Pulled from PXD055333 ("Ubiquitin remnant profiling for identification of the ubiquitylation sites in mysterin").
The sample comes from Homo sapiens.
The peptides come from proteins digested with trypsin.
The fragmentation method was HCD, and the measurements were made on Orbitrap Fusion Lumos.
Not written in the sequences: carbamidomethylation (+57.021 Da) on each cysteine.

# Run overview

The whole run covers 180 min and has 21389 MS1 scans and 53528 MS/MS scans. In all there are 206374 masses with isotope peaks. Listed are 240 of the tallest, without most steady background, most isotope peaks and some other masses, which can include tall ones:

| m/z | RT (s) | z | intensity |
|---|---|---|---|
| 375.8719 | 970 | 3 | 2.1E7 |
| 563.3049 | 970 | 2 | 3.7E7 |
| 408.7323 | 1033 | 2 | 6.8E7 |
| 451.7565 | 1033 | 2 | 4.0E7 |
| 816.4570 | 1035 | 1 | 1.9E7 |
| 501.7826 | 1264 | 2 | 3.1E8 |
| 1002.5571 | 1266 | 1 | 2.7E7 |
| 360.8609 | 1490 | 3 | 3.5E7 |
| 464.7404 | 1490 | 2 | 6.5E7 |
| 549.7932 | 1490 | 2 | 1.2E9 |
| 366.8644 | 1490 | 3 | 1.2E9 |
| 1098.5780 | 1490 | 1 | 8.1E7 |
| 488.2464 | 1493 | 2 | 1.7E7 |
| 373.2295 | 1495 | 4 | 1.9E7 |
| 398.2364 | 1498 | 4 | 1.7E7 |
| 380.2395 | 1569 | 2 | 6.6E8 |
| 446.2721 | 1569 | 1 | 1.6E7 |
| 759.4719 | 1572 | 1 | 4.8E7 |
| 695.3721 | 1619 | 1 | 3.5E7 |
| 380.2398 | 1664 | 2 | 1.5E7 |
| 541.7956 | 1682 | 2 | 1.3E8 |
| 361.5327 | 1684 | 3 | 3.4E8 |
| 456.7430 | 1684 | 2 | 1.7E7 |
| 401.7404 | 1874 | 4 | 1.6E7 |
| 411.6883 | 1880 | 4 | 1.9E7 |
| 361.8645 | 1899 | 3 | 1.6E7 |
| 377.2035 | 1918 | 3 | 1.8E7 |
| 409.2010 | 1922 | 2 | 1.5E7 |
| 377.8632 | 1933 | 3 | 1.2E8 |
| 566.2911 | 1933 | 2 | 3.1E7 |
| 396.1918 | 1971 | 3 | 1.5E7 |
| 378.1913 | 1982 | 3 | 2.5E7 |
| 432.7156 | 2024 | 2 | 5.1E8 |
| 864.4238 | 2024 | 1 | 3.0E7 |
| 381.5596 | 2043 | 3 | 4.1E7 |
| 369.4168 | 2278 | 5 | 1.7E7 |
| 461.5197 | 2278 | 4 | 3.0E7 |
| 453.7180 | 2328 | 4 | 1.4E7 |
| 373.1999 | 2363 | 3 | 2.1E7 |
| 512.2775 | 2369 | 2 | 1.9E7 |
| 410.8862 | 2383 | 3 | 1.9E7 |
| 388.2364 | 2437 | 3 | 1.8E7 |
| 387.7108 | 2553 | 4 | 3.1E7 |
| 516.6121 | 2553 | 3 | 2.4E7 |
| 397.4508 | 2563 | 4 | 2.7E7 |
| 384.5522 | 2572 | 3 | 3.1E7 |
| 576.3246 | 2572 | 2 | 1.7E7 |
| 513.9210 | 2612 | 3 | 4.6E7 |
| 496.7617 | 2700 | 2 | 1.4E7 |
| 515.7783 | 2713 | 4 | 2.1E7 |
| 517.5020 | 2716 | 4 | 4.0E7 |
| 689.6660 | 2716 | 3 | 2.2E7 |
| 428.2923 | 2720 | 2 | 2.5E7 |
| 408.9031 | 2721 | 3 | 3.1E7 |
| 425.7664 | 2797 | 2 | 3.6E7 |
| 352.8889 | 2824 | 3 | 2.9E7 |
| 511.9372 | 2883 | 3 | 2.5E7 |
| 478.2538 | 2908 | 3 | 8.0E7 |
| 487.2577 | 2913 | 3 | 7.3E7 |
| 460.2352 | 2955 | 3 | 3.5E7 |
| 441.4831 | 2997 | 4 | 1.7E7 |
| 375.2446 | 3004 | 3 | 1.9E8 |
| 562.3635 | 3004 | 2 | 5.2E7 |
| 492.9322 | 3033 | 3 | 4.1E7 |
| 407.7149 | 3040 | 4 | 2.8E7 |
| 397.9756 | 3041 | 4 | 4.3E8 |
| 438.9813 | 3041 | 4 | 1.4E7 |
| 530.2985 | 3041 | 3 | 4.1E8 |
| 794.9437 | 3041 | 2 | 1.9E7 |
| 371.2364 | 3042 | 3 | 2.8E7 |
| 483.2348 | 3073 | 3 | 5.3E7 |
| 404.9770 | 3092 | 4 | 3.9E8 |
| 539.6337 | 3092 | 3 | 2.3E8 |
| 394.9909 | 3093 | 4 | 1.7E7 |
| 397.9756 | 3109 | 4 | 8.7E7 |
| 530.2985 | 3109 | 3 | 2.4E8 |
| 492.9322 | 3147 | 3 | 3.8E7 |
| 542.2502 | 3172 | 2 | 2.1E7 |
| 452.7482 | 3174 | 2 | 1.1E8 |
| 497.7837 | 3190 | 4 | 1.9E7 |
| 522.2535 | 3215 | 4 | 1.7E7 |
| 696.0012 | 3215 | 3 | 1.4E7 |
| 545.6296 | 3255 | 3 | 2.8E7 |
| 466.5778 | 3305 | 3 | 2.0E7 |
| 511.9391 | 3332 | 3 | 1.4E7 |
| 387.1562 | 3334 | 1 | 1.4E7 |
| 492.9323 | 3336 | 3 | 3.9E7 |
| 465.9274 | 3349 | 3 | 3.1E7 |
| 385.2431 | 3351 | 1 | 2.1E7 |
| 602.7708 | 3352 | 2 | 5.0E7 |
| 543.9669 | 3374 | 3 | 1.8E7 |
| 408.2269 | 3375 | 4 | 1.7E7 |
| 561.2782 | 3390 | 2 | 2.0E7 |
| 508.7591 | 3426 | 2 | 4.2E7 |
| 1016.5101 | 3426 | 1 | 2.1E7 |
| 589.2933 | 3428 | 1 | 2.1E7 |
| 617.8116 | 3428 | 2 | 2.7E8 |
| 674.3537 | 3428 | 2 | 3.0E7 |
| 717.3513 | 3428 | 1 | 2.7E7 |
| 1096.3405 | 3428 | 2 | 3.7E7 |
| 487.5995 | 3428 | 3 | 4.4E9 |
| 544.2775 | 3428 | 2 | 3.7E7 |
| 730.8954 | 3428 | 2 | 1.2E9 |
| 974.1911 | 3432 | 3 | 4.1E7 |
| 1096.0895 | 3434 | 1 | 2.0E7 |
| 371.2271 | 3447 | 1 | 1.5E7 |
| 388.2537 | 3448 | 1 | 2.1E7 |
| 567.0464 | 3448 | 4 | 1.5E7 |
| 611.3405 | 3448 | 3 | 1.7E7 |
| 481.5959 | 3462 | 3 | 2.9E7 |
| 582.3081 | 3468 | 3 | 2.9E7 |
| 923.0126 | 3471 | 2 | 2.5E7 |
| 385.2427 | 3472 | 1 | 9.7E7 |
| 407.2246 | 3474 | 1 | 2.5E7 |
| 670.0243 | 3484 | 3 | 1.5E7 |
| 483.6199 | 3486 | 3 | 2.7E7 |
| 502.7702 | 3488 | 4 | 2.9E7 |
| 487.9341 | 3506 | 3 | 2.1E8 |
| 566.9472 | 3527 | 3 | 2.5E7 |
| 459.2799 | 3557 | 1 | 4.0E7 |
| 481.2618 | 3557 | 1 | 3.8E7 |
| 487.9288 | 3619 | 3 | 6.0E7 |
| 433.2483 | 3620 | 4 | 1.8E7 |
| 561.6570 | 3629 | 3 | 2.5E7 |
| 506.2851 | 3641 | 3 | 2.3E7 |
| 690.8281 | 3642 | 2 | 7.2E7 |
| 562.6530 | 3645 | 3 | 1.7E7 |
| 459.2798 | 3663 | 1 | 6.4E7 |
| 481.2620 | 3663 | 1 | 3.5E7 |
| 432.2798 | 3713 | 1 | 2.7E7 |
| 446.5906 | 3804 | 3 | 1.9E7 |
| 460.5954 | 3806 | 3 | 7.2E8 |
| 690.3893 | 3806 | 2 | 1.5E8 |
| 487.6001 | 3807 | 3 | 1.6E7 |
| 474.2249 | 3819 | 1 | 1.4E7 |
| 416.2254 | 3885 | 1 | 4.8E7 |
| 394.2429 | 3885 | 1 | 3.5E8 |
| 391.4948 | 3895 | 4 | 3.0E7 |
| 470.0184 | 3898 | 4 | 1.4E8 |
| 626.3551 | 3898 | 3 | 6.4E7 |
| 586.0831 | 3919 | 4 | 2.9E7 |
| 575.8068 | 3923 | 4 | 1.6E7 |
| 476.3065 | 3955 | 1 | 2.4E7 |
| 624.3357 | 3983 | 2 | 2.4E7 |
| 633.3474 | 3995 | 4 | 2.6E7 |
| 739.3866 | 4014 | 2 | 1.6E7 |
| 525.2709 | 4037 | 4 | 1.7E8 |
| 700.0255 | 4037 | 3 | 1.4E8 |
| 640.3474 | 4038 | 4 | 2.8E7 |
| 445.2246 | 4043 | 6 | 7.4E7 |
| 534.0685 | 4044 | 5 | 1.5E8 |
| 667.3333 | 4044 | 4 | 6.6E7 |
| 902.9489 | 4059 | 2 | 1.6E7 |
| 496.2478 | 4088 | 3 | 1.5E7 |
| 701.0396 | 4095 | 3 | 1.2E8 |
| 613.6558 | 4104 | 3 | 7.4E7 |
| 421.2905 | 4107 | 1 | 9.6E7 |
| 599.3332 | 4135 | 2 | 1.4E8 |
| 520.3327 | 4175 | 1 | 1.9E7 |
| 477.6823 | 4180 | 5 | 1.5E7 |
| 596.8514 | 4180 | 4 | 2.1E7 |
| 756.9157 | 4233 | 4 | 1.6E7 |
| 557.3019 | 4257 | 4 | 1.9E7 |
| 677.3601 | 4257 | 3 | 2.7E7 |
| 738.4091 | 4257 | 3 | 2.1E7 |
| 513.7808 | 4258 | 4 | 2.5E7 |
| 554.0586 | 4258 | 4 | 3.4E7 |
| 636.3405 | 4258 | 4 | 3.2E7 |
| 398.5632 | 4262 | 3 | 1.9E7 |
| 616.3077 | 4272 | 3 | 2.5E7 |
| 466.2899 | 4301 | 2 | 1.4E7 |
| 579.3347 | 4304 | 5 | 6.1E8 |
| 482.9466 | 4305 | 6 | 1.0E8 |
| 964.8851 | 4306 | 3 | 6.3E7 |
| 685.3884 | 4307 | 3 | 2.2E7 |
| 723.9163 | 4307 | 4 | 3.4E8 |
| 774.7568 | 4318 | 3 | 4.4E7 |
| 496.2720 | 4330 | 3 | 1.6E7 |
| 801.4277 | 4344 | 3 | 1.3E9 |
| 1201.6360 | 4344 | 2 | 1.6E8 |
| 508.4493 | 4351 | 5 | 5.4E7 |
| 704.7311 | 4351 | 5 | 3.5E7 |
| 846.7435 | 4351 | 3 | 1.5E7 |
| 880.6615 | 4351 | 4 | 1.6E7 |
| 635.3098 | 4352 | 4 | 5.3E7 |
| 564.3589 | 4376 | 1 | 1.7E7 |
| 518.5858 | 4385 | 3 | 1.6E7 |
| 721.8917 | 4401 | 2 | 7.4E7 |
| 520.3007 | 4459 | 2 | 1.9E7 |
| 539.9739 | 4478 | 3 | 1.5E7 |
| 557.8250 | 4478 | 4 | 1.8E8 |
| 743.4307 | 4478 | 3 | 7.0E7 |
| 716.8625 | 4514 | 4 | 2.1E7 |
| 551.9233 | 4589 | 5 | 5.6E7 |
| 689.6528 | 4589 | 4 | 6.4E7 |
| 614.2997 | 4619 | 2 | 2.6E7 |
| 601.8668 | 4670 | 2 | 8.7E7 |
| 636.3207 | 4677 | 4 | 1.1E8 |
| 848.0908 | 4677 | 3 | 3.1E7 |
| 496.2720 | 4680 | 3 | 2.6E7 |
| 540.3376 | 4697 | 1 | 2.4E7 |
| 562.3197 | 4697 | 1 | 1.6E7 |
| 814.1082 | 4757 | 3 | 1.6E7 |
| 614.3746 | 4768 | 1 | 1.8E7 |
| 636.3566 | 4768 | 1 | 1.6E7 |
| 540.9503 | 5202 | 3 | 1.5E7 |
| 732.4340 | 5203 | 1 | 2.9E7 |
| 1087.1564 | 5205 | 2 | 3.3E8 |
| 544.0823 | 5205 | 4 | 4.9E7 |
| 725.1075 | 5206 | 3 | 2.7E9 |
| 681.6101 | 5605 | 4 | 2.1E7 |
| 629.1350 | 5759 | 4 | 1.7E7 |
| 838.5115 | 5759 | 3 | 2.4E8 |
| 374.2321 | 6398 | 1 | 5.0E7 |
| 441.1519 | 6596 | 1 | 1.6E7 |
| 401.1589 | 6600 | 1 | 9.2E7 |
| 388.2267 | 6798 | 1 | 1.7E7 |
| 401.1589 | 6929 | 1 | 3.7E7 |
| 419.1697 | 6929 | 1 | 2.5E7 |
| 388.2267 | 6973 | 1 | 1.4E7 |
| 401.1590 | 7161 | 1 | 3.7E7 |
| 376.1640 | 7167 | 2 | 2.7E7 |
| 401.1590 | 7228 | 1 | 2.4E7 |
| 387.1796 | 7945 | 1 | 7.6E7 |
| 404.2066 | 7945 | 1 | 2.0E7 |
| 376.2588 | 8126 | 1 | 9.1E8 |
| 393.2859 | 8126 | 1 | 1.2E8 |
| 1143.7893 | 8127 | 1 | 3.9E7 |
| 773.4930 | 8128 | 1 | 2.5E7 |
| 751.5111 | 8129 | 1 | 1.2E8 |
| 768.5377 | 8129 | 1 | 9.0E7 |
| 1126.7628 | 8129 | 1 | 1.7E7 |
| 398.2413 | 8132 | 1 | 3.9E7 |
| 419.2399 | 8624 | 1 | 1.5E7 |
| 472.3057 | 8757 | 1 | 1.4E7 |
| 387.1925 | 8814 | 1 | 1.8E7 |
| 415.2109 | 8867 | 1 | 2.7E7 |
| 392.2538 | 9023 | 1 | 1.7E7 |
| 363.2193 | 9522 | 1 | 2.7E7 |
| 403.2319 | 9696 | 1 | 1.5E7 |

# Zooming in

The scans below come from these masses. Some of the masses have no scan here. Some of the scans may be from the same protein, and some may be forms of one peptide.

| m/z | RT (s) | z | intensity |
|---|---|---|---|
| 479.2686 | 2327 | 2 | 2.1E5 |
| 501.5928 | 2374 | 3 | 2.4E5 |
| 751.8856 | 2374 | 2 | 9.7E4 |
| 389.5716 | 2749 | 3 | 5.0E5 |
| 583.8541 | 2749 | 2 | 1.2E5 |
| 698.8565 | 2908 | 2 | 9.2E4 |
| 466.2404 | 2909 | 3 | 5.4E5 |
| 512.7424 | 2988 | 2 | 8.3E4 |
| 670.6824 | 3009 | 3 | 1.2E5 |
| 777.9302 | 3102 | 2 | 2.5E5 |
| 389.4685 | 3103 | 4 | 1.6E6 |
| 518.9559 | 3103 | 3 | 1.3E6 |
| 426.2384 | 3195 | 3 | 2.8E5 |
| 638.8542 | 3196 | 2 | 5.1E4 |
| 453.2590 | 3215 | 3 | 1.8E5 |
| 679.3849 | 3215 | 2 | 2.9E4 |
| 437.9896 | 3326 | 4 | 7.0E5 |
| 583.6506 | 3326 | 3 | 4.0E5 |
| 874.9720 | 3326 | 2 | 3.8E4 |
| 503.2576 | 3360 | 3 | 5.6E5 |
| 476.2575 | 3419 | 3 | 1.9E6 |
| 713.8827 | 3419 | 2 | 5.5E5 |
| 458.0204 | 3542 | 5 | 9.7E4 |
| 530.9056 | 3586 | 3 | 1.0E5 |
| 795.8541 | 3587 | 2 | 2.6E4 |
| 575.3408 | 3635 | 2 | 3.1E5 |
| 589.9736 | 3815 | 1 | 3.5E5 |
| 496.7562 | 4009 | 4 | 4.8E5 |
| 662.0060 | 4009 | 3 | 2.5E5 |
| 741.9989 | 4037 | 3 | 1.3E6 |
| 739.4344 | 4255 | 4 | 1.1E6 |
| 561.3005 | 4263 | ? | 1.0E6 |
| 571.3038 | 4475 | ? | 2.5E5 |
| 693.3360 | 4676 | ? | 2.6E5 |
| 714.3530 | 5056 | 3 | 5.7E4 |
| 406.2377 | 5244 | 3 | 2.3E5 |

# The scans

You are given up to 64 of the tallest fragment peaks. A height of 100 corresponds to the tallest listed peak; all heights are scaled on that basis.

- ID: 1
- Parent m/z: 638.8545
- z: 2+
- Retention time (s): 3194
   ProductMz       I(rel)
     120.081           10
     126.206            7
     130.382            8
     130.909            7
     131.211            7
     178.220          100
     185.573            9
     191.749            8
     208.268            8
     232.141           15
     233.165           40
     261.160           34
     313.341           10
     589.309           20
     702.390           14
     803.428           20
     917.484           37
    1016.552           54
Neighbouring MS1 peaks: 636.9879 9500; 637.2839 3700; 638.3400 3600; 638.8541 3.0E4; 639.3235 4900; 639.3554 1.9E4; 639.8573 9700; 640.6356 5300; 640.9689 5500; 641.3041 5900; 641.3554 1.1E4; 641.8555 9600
Possible sequences:
#1 FIVNTLK(gg)DGR (confidence 0.99)
Marked peaks:
120.08	imm(F)
232.14	y2
233.17	a2
261.16	b2
589.31	y4
702.39	y5
917.48	y7
1016.55	y8

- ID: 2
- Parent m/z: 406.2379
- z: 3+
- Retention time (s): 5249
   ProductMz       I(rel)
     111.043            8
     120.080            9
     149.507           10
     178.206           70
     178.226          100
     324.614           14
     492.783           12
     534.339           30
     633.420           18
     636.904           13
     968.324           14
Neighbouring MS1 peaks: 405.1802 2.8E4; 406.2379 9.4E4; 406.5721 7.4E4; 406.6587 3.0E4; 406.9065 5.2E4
Possible sequences:
#1 WFHIVFVLR (confidence 0.90)
Marked peaks:
120.08	imm(F)
534.34	y4
633.42	y5

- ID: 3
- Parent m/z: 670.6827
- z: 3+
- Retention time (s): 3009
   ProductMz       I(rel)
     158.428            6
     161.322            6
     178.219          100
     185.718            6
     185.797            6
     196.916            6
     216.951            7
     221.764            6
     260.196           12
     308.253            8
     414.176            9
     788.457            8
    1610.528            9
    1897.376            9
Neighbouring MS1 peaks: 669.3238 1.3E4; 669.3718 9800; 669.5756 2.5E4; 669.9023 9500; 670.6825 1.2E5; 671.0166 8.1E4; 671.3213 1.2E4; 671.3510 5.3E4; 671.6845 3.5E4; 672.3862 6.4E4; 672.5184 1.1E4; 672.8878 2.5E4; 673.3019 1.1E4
Possible sequences:
#1 K(gg)LAEYKCNTNTAIELK (confidence 0.30)
#2 KLAEYK(gg)CNTNTAIELK (confidence 0.30)
Marked peaks for the leading candidate:
260.20	y2
788.46	y7

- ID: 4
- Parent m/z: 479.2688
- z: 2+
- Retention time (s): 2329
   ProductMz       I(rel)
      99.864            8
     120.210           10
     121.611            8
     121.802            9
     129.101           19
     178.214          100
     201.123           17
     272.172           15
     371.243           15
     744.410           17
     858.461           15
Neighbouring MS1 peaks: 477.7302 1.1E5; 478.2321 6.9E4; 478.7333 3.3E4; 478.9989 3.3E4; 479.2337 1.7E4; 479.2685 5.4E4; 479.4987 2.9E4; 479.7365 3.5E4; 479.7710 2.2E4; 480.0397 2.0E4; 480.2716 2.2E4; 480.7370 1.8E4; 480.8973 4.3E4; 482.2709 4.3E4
Possible sequences:
#1 VNMK(gg)VPR (confidence 0.99)
Marked peaks:
272.17	y2
371.24	y3
744.41	y5
858.46	y6

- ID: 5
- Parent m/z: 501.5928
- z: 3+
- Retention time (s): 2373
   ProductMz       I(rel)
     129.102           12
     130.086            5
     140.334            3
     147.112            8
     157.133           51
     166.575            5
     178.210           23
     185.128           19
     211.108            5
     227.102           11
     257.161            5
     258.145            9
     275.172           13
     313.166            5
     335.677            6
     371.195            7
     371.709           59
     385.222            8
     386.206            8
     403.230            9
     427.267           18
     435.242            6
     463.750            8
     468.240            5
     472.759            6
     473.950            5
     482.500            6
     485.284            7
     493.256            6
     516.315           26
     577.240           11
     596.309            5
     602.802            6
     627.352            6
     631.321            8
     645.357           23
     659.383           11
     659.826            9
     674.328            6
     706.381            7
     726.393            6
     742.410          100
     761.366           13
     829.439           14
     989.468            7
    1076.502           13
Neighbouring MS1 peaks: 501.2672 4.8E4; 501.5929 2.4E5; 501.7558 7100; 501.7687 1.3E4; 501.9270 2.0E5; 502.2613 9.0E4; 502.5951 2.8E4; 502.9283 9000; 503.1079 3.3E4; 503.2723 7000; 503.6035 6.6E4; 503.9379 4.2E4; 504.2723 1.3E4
Possible sequences:
#1 ALK(gg)SCSPELQQK (confidence 0.99)
Marked peaks:
129.10	y1-H2O
130.09	y1-NH3
147.11	y1
157.13	a2
185.13	b2
227.10	internal PE
257.16	y2-H2O
258.15	y2-NH3
275.17	y2
371.20	internal ELQ
371.71	y6^2
385.22	y3-H2O
386.21	y3-NH3
403.23	y3
427.27	b3
516.32	y4
577.24	internal K(gg)SCS
596.31	internal PELQQ
627.35	y5-H2O
645.36	y5
659.83	y10^2
674.33	b5
742.41	y6
761.37	b6
829.44	y7
989.47	y8
1076.50	y9

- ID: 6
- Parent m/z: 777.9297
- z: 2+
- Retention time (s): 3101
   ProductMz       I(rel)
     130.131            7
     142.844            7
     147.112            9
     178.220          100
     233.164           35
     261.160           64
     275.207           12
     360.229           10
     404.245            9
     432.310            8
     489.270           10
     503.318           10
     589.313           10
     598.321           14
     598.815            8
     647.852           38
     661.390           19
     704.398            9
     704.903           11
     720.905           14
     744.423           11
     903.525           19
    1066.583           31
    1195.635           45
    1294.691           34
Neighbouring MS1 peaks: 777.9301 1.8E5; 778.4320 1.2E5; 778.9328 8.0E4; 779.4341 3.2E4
Possible sequences:
#1 FLVEYK(gg)SAVEKK (confidence 0.99)
Marked peaks:
147.11	y1
233.16	a2
261.16	b2
275.21	y2
360.23	b3
404.25	y3
489.27	b4
503.32	y4
589.31	y9-H2O^2
598.32	y9^2
647.85	y10^2
661.39	y6
704.40	y11^2
704.90	y11^2 isotope
903.53	y7
1066.58	y8
1195.64	y9
1294.69	y10

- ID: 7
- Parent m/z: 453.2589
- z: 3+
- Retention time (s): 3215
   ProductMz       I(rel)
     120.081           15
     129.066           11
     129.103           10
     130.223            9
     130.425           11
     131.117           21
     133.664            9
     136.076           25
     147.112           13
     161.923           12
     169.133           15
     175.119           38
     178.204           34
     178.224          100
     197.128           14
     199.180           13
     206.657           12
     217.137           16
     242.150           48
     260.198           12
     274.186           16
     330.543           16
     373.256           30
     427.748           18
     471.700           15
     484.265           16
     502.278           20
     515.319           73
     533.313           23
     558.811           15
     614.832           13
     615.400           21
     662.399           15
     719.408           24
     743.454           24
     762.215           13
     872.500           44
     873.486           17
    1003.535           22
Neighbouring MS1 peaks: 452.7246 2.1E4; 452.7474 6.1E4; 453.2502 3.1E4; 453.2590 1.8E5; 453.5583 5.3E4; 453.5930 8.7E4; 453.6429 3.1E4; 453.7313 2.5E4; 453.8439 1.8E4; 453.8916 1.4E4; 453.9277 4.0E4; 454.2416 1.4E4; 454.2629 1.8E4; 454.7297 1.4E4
Possible sequences:
#1 LQLMEQK(gg)VVR (confidence 0.99)
Marked peaks:
175.12	y1
242.15	b2
274.19	y2
373.26	y3
427.75	y6-H2O^2
502.28	y7^2
558.81	y8^2
615.40	y4
743.45	y5
872.50	y6
1003.54	y7

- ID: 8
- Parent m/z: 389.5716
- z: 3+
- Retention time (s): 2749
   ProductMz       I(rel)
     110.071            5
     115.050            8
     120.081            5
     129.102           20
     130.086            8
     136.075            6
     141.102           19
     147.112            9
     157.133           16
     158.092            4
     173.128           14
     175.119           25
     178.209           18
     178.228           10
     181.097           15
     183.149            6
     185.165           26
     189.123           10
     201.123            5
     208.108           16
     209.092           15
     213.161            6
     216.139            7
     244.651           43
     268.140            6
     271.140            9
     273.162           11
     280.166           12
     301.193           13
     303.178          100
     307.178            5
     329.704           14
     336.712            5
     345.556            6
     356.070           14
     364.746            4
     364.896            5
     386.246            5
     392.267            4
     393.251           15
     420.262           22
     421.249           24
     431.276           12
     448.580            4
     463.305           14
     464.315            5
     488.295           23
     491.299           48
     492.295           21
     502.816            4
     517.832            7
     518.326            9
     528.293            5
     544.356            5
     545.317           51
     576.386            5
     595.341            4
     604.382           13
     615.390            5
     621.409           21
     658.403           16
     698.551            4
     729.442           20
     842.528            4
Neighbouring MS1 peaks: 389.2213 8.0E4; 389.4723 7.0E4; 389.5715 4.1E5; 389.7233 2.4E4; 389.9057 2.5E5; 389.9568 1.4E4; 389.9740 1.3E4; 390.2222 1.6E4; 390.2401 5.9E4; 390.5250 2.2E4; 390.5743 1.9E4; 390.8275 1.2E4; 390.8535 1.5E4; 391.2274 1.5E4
Possible sequences:
#1 QPVLAIK(gg)GAR (confidence 0.99)
Marked peaks:
158.09	y1-NH3
175.12	y1
185.17	internal VL-CO
208.11	b2-H2O
209.09	b2-NH3
213.16	internal VL
273.16	y4^2
303.18	y3
307.18	b3-H2O
329.70	y5^2
420.26	b4-H2O
421.25	b4-NH3
491.30	b5-H2O
528.29	y4-NH3
545.32	y4
604.38	b6-H2O
658.40	y5
729.44	y6
842.53	y7

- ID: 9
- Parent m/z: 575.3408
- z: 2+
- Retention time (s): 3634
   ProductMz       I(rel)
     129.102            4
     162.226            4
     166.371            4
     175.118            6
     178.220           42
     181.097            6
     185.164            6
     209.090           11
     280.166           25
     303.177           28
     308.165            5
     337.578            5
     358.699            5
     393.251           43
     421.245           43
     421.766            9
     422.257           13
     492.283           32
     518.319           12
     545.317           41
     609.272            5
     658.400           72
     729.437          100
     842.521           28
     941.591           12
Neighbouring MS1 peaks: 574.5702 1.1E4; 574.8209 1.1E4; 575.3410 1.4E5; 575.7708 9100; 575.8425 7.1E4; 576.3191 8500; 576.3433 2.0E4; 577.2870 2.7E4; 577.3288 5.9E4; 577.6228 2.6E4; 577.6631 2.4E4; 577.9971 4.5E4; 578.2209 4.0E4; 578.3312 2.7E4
Against scan 8, this peptide measures about 17.03 Da lighter. Shared peaks include that scan's y1, y3, y4, y5, y6 and y7.
Possible sequences:
#1 (pyro)-QPVLAIK(gg)GAR (confidence 0.99)
Marked peaks:
175.12	y1
181.10	a2
209.09	b2
280.17	a3
303.18	y3
393.25	a4
421.25	b4
421.77	y7^2
492.28	b5
545.32	y4
658.40	y5
729.44	y6
842.52	y7
941.59	y8

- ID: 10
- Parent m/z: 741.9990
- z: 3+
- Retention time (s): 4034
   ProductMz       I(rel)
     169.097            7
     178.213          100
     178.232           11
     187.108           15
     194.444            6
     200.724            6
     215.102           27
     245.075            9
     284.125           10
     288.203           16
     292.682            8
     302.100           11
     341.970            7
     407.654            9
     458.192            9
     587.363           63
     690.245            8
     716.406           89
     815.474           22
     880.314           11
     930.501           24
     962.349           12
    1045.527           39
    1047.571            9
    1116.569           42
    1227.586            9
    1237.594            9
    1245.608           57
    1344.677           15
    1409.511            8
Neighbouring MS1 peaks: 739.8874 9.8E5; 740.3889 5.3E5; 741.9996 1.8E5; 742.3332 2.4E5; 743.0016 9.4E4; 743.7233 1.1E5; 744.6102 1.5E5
Possible sequences:
#1 VDENFDCVEADDVEGK(gg)IR (confidence 0.99)
Marked peaks:
187.11	a2
215.10	b2
245.08	internal DE
288.20	y2
302.10	internal ADD
458.19	b4
587.36	y4
716.41	y5
815.47	y6
880.31	b7
930.50	y7
962.35	b8-NH3
1045.53	y8
1116.57	y9
1227.59	y10-H2O
1245.61	y10
1344.68	y11
1409.51	b12

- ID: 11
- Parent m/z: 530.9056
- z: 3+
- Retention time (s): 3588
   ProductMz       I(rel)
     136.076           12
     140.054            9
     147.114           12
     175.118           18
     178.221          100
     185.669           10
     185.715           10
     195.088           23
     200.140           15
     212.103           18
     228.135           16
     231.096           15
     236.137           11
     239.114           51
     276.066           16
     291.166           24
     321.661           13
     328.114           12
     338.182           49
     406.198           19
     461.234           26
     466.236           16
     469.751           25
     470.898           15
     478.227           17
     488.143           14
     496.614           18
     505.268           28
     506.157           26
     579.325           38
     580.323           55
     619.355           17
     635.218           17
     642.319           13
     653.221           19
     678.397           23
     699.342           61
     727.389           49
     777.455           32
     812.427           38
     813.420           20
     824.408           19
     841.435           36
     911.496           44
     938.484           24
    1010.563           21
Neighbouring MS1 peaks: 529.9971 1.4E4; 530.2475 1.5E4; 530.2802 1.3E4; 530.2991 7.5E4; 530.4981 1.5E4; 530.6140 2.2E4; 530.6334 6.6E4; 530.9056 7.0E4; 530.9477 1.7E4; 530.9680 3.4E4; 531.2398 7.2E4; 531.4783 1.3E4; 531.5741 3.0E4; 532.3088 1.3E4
Possible sequences:
#1 CDTEFPNFK(gg)YR (confidence 0.99)
Marked peaks:
136.08	imm(Y)
175.12	y1
276.07	b2
338.18	y2
461.23	y6-NH3^2
469.75	y6^2
488.14	b4-H2O
506.16	b4
580.32	y3
635.22	b5-H2O
653.22	b5
727.39	y4
824.41	y5-NH3
841.44	y5
938.48	y6

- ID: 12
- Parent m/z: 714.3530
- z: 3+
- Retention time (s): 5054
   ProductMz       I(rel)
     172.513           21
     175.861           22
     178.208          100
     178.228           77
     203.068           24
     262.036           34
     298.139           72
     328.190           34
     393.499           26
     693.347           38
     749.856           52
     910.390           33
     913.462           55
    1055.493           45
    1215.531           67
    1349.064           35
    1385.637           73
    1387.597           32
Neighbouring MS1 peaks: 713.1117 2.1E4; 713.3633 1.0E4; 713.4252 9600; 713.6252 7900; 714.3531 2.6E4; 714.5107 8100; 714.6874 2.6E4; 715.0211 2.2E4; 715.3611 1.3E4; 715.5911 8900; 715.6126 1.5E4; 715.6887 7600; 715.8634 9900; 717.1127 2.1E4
Possible sequences:
#1 DSLVDIIGICK(gg)SYEDATK (confidence 0.80)
#2 DSLVDIIGICKSYEDATK(gg) (confidence 0.10)
Marked peaks for the leading candidate:
203.07	b2
298.14	b3-H2O
328.19	internal LVD
749.86	y12^2
913.46	y15^2
1055.49	y8
1215.53	y9
1385.64	y11

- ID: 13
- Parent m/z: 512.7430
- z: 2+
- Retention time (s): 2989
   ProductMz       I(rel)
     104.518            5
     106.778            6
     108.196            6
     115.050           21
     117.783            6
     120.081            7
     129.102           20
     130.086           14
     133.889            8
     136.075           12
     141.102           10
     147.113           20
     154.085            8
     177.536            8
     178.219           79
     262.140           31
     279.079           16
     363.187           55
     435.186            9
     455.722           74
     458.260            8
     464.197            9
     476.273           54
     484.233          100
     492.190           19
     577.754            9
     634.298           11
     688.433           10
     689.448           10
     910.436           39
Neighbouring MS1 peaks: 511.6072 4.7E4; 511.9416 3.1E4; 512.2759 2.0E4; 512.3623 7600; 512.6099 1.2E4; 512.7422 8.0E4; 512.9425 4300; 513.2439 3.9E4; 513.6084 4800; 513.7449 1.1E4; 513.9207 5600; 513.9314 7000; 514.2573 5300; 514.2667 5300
Possible sequences: not identified

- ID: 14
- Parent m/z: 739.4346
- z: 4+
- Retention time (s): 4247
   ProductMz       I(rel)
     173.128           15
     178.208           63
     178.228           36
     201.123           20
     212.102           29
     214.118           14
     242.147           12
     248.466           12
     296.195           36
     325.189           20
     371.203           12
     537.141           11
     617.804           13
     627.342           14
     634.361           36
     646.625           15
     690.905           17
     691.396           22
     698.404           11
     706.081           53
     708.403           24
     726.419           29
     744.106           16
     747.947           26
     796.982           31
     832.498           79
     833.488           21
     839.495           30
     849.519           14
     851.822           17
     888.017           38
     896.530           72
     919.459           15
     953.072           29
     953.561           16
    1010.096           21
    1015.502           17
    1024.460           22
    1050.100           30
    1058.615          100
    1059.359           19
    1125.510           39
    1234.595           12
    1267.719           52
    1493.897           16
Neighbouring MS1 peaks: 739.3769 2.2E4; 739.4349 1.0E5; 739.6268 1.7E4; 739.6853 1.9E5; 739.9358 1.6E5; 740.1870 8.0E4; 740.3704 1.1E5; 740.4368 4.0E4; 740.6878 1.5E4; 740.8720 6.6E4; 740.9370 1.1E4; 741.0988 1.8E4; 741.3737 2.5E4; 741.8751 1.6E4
Possible sequences:
#1 VTIAQGGVLPNIQAVLLPKKTESHK(gg)AK (confidence 0.35)
#2 VTIAQGGVLPNIQAVLLPK(gg)KTESHKAK (confidence 0.25)
#3 VTIAQGGVLPNIQAVLLPKK(gg)TESHKAK (confidence 0.20)
#4 VTIAQGGVLPNIQAVLLPKKTESHKAK(gg) (confidence 0.10)
Marked peaks for the leading candidate:
173.13	a2
201.12	b2
212.10	internal PN
214.12	internal GGV
296.20	b3-H2O
325.19	internal LPN
627.34	b7
634.36	y10^2
690.91	y11^2
706.08	y18^3
708.40	b8-H2O
726.42	b8
796.98	y13^2
832.50	y14^2
839.50	b9
888.02	y15-NH3^2
896.53	y15^2
953.07	y16^2
1010.10	y17^2
1050.10	y18-NH3^2
1058.62	y18^2
1267.72	y10
1493.90	y12

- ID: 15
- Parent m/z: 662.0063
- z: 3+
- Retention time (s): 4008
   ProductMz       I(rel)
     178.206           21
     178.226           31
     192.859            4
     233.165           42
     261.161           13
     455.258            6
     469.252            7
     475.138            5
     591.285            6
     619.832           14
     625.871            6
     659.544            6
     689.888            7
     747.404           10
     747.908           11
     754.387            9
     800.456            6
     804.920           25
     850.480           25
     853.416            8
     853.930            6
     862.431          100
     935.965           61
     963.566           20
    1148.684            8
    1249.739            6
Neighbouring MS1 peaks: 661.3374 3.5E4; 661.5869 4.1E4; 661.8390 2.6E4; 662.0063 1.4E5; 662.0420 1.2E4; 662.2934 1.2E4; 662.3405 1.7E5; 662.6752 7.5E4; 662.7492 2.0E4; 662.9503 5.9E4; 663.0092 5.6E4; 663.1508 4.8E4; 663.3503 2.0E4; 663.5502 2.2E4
Possible sequences:
#1 LFDDDETGKISFK(gg)NLK (confidence 0.98)
Marked peaks:
233.17	a2
261.16	b2
689.89	y11^2
747.40	y12^2
747.91	y12^2 isotope
804.92	y13^2
850.48	y6
862.43	y14^2
935.97	y15^2
963.57	y7
1148.68	y9
1249.74	y10

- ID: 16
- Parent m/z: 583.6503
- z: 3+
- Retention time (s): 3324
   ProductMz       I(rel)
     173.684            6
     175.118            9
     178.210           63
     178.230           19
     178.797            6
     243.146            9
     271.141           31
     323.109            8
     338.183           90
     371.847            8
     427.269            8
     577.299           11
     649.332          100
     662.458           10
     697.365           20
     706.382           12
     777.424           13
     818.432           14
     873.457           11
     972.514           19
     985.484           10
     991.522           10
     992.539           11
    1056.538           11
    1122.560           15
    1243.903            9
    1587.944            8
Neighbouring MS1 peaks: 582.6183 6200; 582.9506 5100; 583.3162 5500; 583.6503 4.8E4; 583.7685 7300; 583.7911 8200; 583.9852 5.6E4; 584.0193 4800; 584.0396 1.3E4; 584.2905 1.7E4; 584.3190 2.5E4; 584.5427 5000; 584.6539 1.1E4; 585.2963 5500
Possible sequences:
#1 IK(gg)ATVMDVKPVDYR (confidence 0.99)
Marked peaks:
175.12	y1
338.18	y2
427.27	b3
649.33	y5
697.37	y12^2
706.38	b12^2
777.42	y6
818.43	y13^2
873.46	b7
972.51	b8
991.52	y8
1122.56	y9

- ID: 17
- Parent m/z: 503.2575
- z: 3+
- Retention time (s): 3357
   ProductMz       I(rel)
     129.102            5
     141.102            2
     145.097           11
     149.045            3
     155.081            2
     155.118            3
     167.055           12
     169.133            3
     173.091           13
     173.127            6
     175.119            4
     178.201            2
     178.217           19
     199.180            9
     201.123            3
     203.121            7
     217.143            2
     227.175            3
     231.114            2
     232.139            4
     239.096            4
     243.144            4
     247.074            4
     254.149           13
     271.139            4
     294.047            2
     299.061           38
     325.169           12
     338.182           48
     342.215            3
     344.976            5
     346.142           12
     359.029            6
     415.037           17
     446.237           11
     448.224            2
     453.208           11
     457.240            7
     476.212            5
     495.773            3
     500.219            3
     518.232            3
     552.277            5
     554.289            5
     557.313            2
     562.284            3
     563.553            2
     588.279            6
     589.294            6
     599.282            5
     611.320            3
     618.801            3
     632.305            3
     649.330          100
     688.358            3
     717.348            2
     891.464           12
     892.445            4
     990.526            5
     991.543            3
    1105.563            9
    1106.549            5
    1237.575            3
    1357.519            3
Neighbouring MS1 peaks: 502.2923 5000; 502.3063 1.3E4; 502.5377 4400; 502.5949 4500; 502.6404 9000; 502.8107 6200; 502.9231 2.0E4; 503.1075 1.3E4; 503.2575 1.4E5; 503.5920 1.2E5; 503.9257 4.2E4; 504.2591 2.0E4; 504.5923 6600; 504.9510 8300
Compared with scan 16, the neutral mass is about 241.18 Da lighter. Recurring here: that scan's y1, y2 and y5.
Possible sequences:
#1 ATVMDVK(gg)PVDYR (confidence 0.99)
Marked peaks:
145.10	a2
155.08	b2-H2O
173.09	b2
173.13	internal TV-CO
175.12	y1
201.12	internal TV
203.12	internal VM-CO
231.11	internal VM
247.07	internal MD
254.15	b3-H2O
325.17	y5^2
338.18	y2
342.22	internal VK(gg)
346.14	internal VMD
446.24	y6^2
453.21	y3
457.24	internal DVK(gg)
495.77	y7^2
500.22	b5-H2O
518.23	b5
552.28	y4
554.29	internal DVK(gg)P
588.28	internal MDVK(gg)
599.28	b6-H2O
618.80	y9^2
632.31	y5-NH3
649.33	y5
891.46	y6
990.53	y7
1105.56	y8

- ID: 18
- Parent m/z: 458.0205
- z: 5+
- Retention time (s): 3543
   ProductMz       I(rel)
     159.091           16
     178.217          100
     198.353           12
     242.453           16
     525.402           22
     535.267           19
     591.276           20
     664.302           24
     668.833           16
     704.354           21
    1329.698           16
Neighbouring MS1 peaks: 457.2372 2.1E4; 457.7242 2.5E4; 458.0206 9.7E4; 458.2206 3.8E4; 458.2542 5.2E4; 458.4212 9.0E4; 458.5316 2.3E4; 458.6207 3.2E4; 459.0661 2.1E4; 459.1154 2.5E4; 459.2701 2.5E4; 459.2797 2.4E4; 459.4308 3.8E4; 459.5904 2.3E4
Possible sequences:
#1 FTK(gg)VCEALEHGHVEWSSR (confidence 0.60)
Marked peaks:
159.09	imm(W)
535.27	y4
664.30	y5
668.83	y11^2
704.35	y12^2

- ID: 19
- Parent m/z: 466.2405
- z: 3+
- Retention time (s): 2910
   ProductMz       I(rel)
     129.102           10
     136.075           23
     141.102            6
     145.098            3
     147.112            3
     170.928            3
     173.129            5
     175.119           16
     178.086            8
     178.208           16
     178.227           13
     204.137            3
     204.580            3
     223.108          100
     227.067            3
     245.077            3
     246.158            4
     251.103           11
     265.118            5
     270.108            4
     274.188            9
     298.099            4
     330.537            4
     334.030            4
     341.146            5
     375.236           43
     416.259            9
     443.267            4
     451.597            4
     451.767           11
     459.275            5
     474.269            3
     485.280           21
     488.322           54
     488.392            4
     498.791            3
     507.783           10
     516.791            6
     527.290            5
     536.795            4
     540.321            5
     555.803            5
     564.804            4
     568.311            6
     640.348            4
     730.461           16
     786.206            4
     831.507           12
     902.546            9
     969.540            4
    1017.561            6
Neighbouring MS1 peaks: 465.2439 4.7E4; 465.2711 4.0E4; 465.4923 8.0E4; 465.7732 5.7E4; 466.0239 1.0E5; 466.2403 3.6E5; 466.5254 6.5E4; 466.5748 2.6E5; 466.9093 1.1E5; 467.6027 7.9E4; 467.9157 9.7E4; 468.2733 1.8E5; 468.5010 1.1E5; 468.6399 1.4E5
Possible sequences:
#1 SYEDATK(gg)ITVR (confidence 0.99)
Marked peaks:
136.08	imm(Y)
175.12	y1
223.11	a2
227.07	internal ED-H2O
245.08	internal ED
251.10	b2
274.19	y2
375.24	y3
416.26	y6^2
443.27	y7-NH3^2
488.32	y4
564.80	y9-H2O^2
730.46	y5
831.51	y6
902.55	y7
1017.56	y8

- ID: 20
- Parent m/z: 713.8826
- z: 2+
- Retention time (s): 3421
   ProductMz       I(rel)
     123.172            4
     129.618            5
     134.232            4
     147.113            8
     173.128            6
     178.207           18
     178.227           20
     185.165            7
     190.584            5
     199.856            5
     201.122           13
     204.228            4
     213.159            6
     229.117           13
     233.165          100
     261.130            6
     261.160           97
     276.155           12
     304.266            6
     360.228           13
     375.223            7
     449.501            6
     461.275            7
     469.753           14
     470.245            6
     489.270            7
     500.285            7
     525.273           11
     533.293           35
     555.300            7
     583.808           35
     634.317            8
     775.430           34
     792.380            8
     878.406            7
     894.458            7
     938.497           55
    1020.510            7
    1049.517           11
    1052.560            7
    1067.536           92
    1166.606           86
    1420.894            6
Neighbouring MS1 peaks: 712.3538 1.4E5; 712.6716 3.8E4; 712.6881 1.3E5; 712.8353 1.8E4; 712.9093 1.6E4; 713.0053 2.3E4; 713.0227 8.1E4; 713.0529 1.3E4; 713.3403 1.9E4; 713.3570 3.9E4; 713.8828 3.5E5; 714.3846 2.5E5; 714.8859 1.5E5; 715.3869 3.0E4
Compared with scan 6, this peptide measures about 128.09 Da lighter. Recurring here: that scan's b2, b3, b4 and y1. Moved by the same mass: scan 6's y3 to 276.16 (y2 here), y4 to 375.22 (y3 here), y6 to 533.29 (y5 here), y7 to 775.43 (y6 here), y8 to 938.50 (y7 here).
Possible sequences:
#1 FLVEYK(gg)SAVEK (confidence 0.99)
Marked peaks:
147.11	y1
185.17	internal LV-CO
201.12	internal VE-CO
213.16	internal LV
229.12	internal VE
233.17	a2
261.16	b2
276.16	y2
360.23	b3
375.22	y3
461.28	a4
469.75	y7^2
489.27	b4
500.29	internal K(gg)SAV
533.29	y5
583.81	y9^2
634.32	b5-H2O
775.43	y6
938.50	y7
1049.52	y8-H2O
1067.54	y8
1166.61	y9

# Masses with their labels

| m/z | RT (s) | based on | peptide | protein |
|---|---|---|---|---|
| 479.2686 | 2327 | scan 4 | VNMK(gg)VPR | TMEM41B |
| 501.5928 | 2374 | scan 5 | ALK(gg)SCSPELQQK | CBR1 |
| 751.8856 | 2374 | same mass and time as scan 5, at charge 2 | ALK(gg)SCSPELQQK | CBR1 |
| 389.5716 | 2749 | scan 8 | QPVLAIK(gg)GAR | RPA1 |
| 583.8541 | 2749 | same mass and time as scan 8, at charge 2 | QPVLAIK(gg)GAR | RPA1 |
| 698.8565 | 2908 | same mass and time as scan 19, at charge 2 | SYEDATK(gg)ITVR | RPA1 |
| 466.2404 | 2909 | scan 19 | SYEDATK(gg)ITVR | RPA1 |
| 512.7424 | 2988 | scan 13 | no label | - |
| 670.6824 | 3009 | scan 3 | K(gg)LAEYKCNTNTAIELK (only a guess) | HAT1, if the peptide is right |
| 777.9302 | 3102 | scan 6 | FLVEYK(gg)SAVEKK | HAT1 |
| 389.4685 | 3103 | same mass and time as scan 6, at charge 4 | FLVEYK(gg)SAVEKK | HAT1 |
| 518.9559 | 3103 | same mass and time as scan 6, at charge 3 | FLVEYK(gg)SAVEKK | HAT1 |
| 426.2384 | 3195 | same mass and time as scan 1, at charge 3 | FIVNTLK(gg)DGR | RPA1 |
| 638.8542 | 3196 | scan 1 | FIVNTLK(gg)DGR | RPA1 |
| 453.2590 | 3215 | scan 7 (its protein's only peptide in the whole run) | LQLMEQK(gg)VVR | PIK3C2B (rests on one peptide) |
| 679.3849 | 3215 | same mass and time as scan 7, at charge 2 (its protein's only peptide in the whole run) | LQLMEQK(gg)VVR | PIK3C2B (rests on one peptide) |
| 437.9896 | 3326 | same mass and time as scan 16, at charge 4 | IK(gg)ATVMDVKPVDYR | RPA1 |
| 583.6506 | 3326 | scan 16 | IK(gg)ATVMDVKPVDYR | RPA1 |
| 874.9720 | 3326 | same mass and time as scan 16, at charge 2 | IK(gg)ATVMDVKPVDYR | RPA1 |
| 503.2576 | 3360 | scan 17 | ATVMDVK(gg)PVDYR | RPA1 |
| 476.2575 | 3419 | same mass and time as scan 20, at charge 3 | FLVEYK(gg)SAVEK | HAT1 |
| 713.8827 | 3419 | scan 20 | FLVEYK(gg)SAVEK | HAT1 |
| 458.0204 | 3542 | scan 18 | FTK(gg)VCEALEHGHVEWSSR (uncertain) | OGFOD1, if the peptide is right |
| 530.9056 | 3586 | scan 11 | CDTEFPNFK(gg)YR | RPA1 |
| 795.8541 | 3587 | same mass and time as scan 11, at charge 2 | CDTEFPNFK(gg)YR | RPA1 |
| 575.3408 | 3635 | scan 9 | (pyro)-QPVLAIK(gg)GAR | RPA1 |
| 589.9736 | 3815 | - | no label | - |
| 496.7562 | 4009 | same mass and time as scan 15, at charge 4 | LFDDDETGKISFK(gg)NLK | CETN2 (or a close relative) |
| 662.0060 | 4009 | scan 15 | LFDDDETGKISFK(gg)NLK | CETN2 (or a close relative) |
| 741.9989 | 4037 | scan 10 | VDENFDCVEADDVEGK(gg)IR | HAT1 |
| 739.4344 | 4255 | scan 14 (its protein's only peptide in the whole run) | VTIAQGGVLPNIQAVLLPKKTESHK(gg)AK (site uncertain) | H2AC20 (rests on one peptide) |
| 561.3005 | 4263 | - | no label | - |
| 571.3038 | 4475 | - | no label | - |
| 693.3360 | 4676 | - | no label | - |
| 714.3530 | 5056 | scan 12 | DSLVDIIGICK(gg)SYEDATK (site uncertain) | RPA1 |
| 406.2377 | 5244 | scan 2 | WFHIVFVLR | AK6 |

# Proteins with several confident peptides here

- Scans 1, 8, 9, 11, 12, 16, 17 and 19: 7 peptides of Replication protein A 70 kDa DNA-binding subunit (RPA1, P27694). These scans cover residues 82-91, 314-335, 373-382, 503-513 and 587-600 of its 616 residues.
- Scans 6, 10 and 20: 3 peptides of Histone acetyltransferase type B catalytic subunit (HAT1, O14929). These scans cover residues 10-21 and 95-112 of its 419 residues. Scan 3 may belong here too.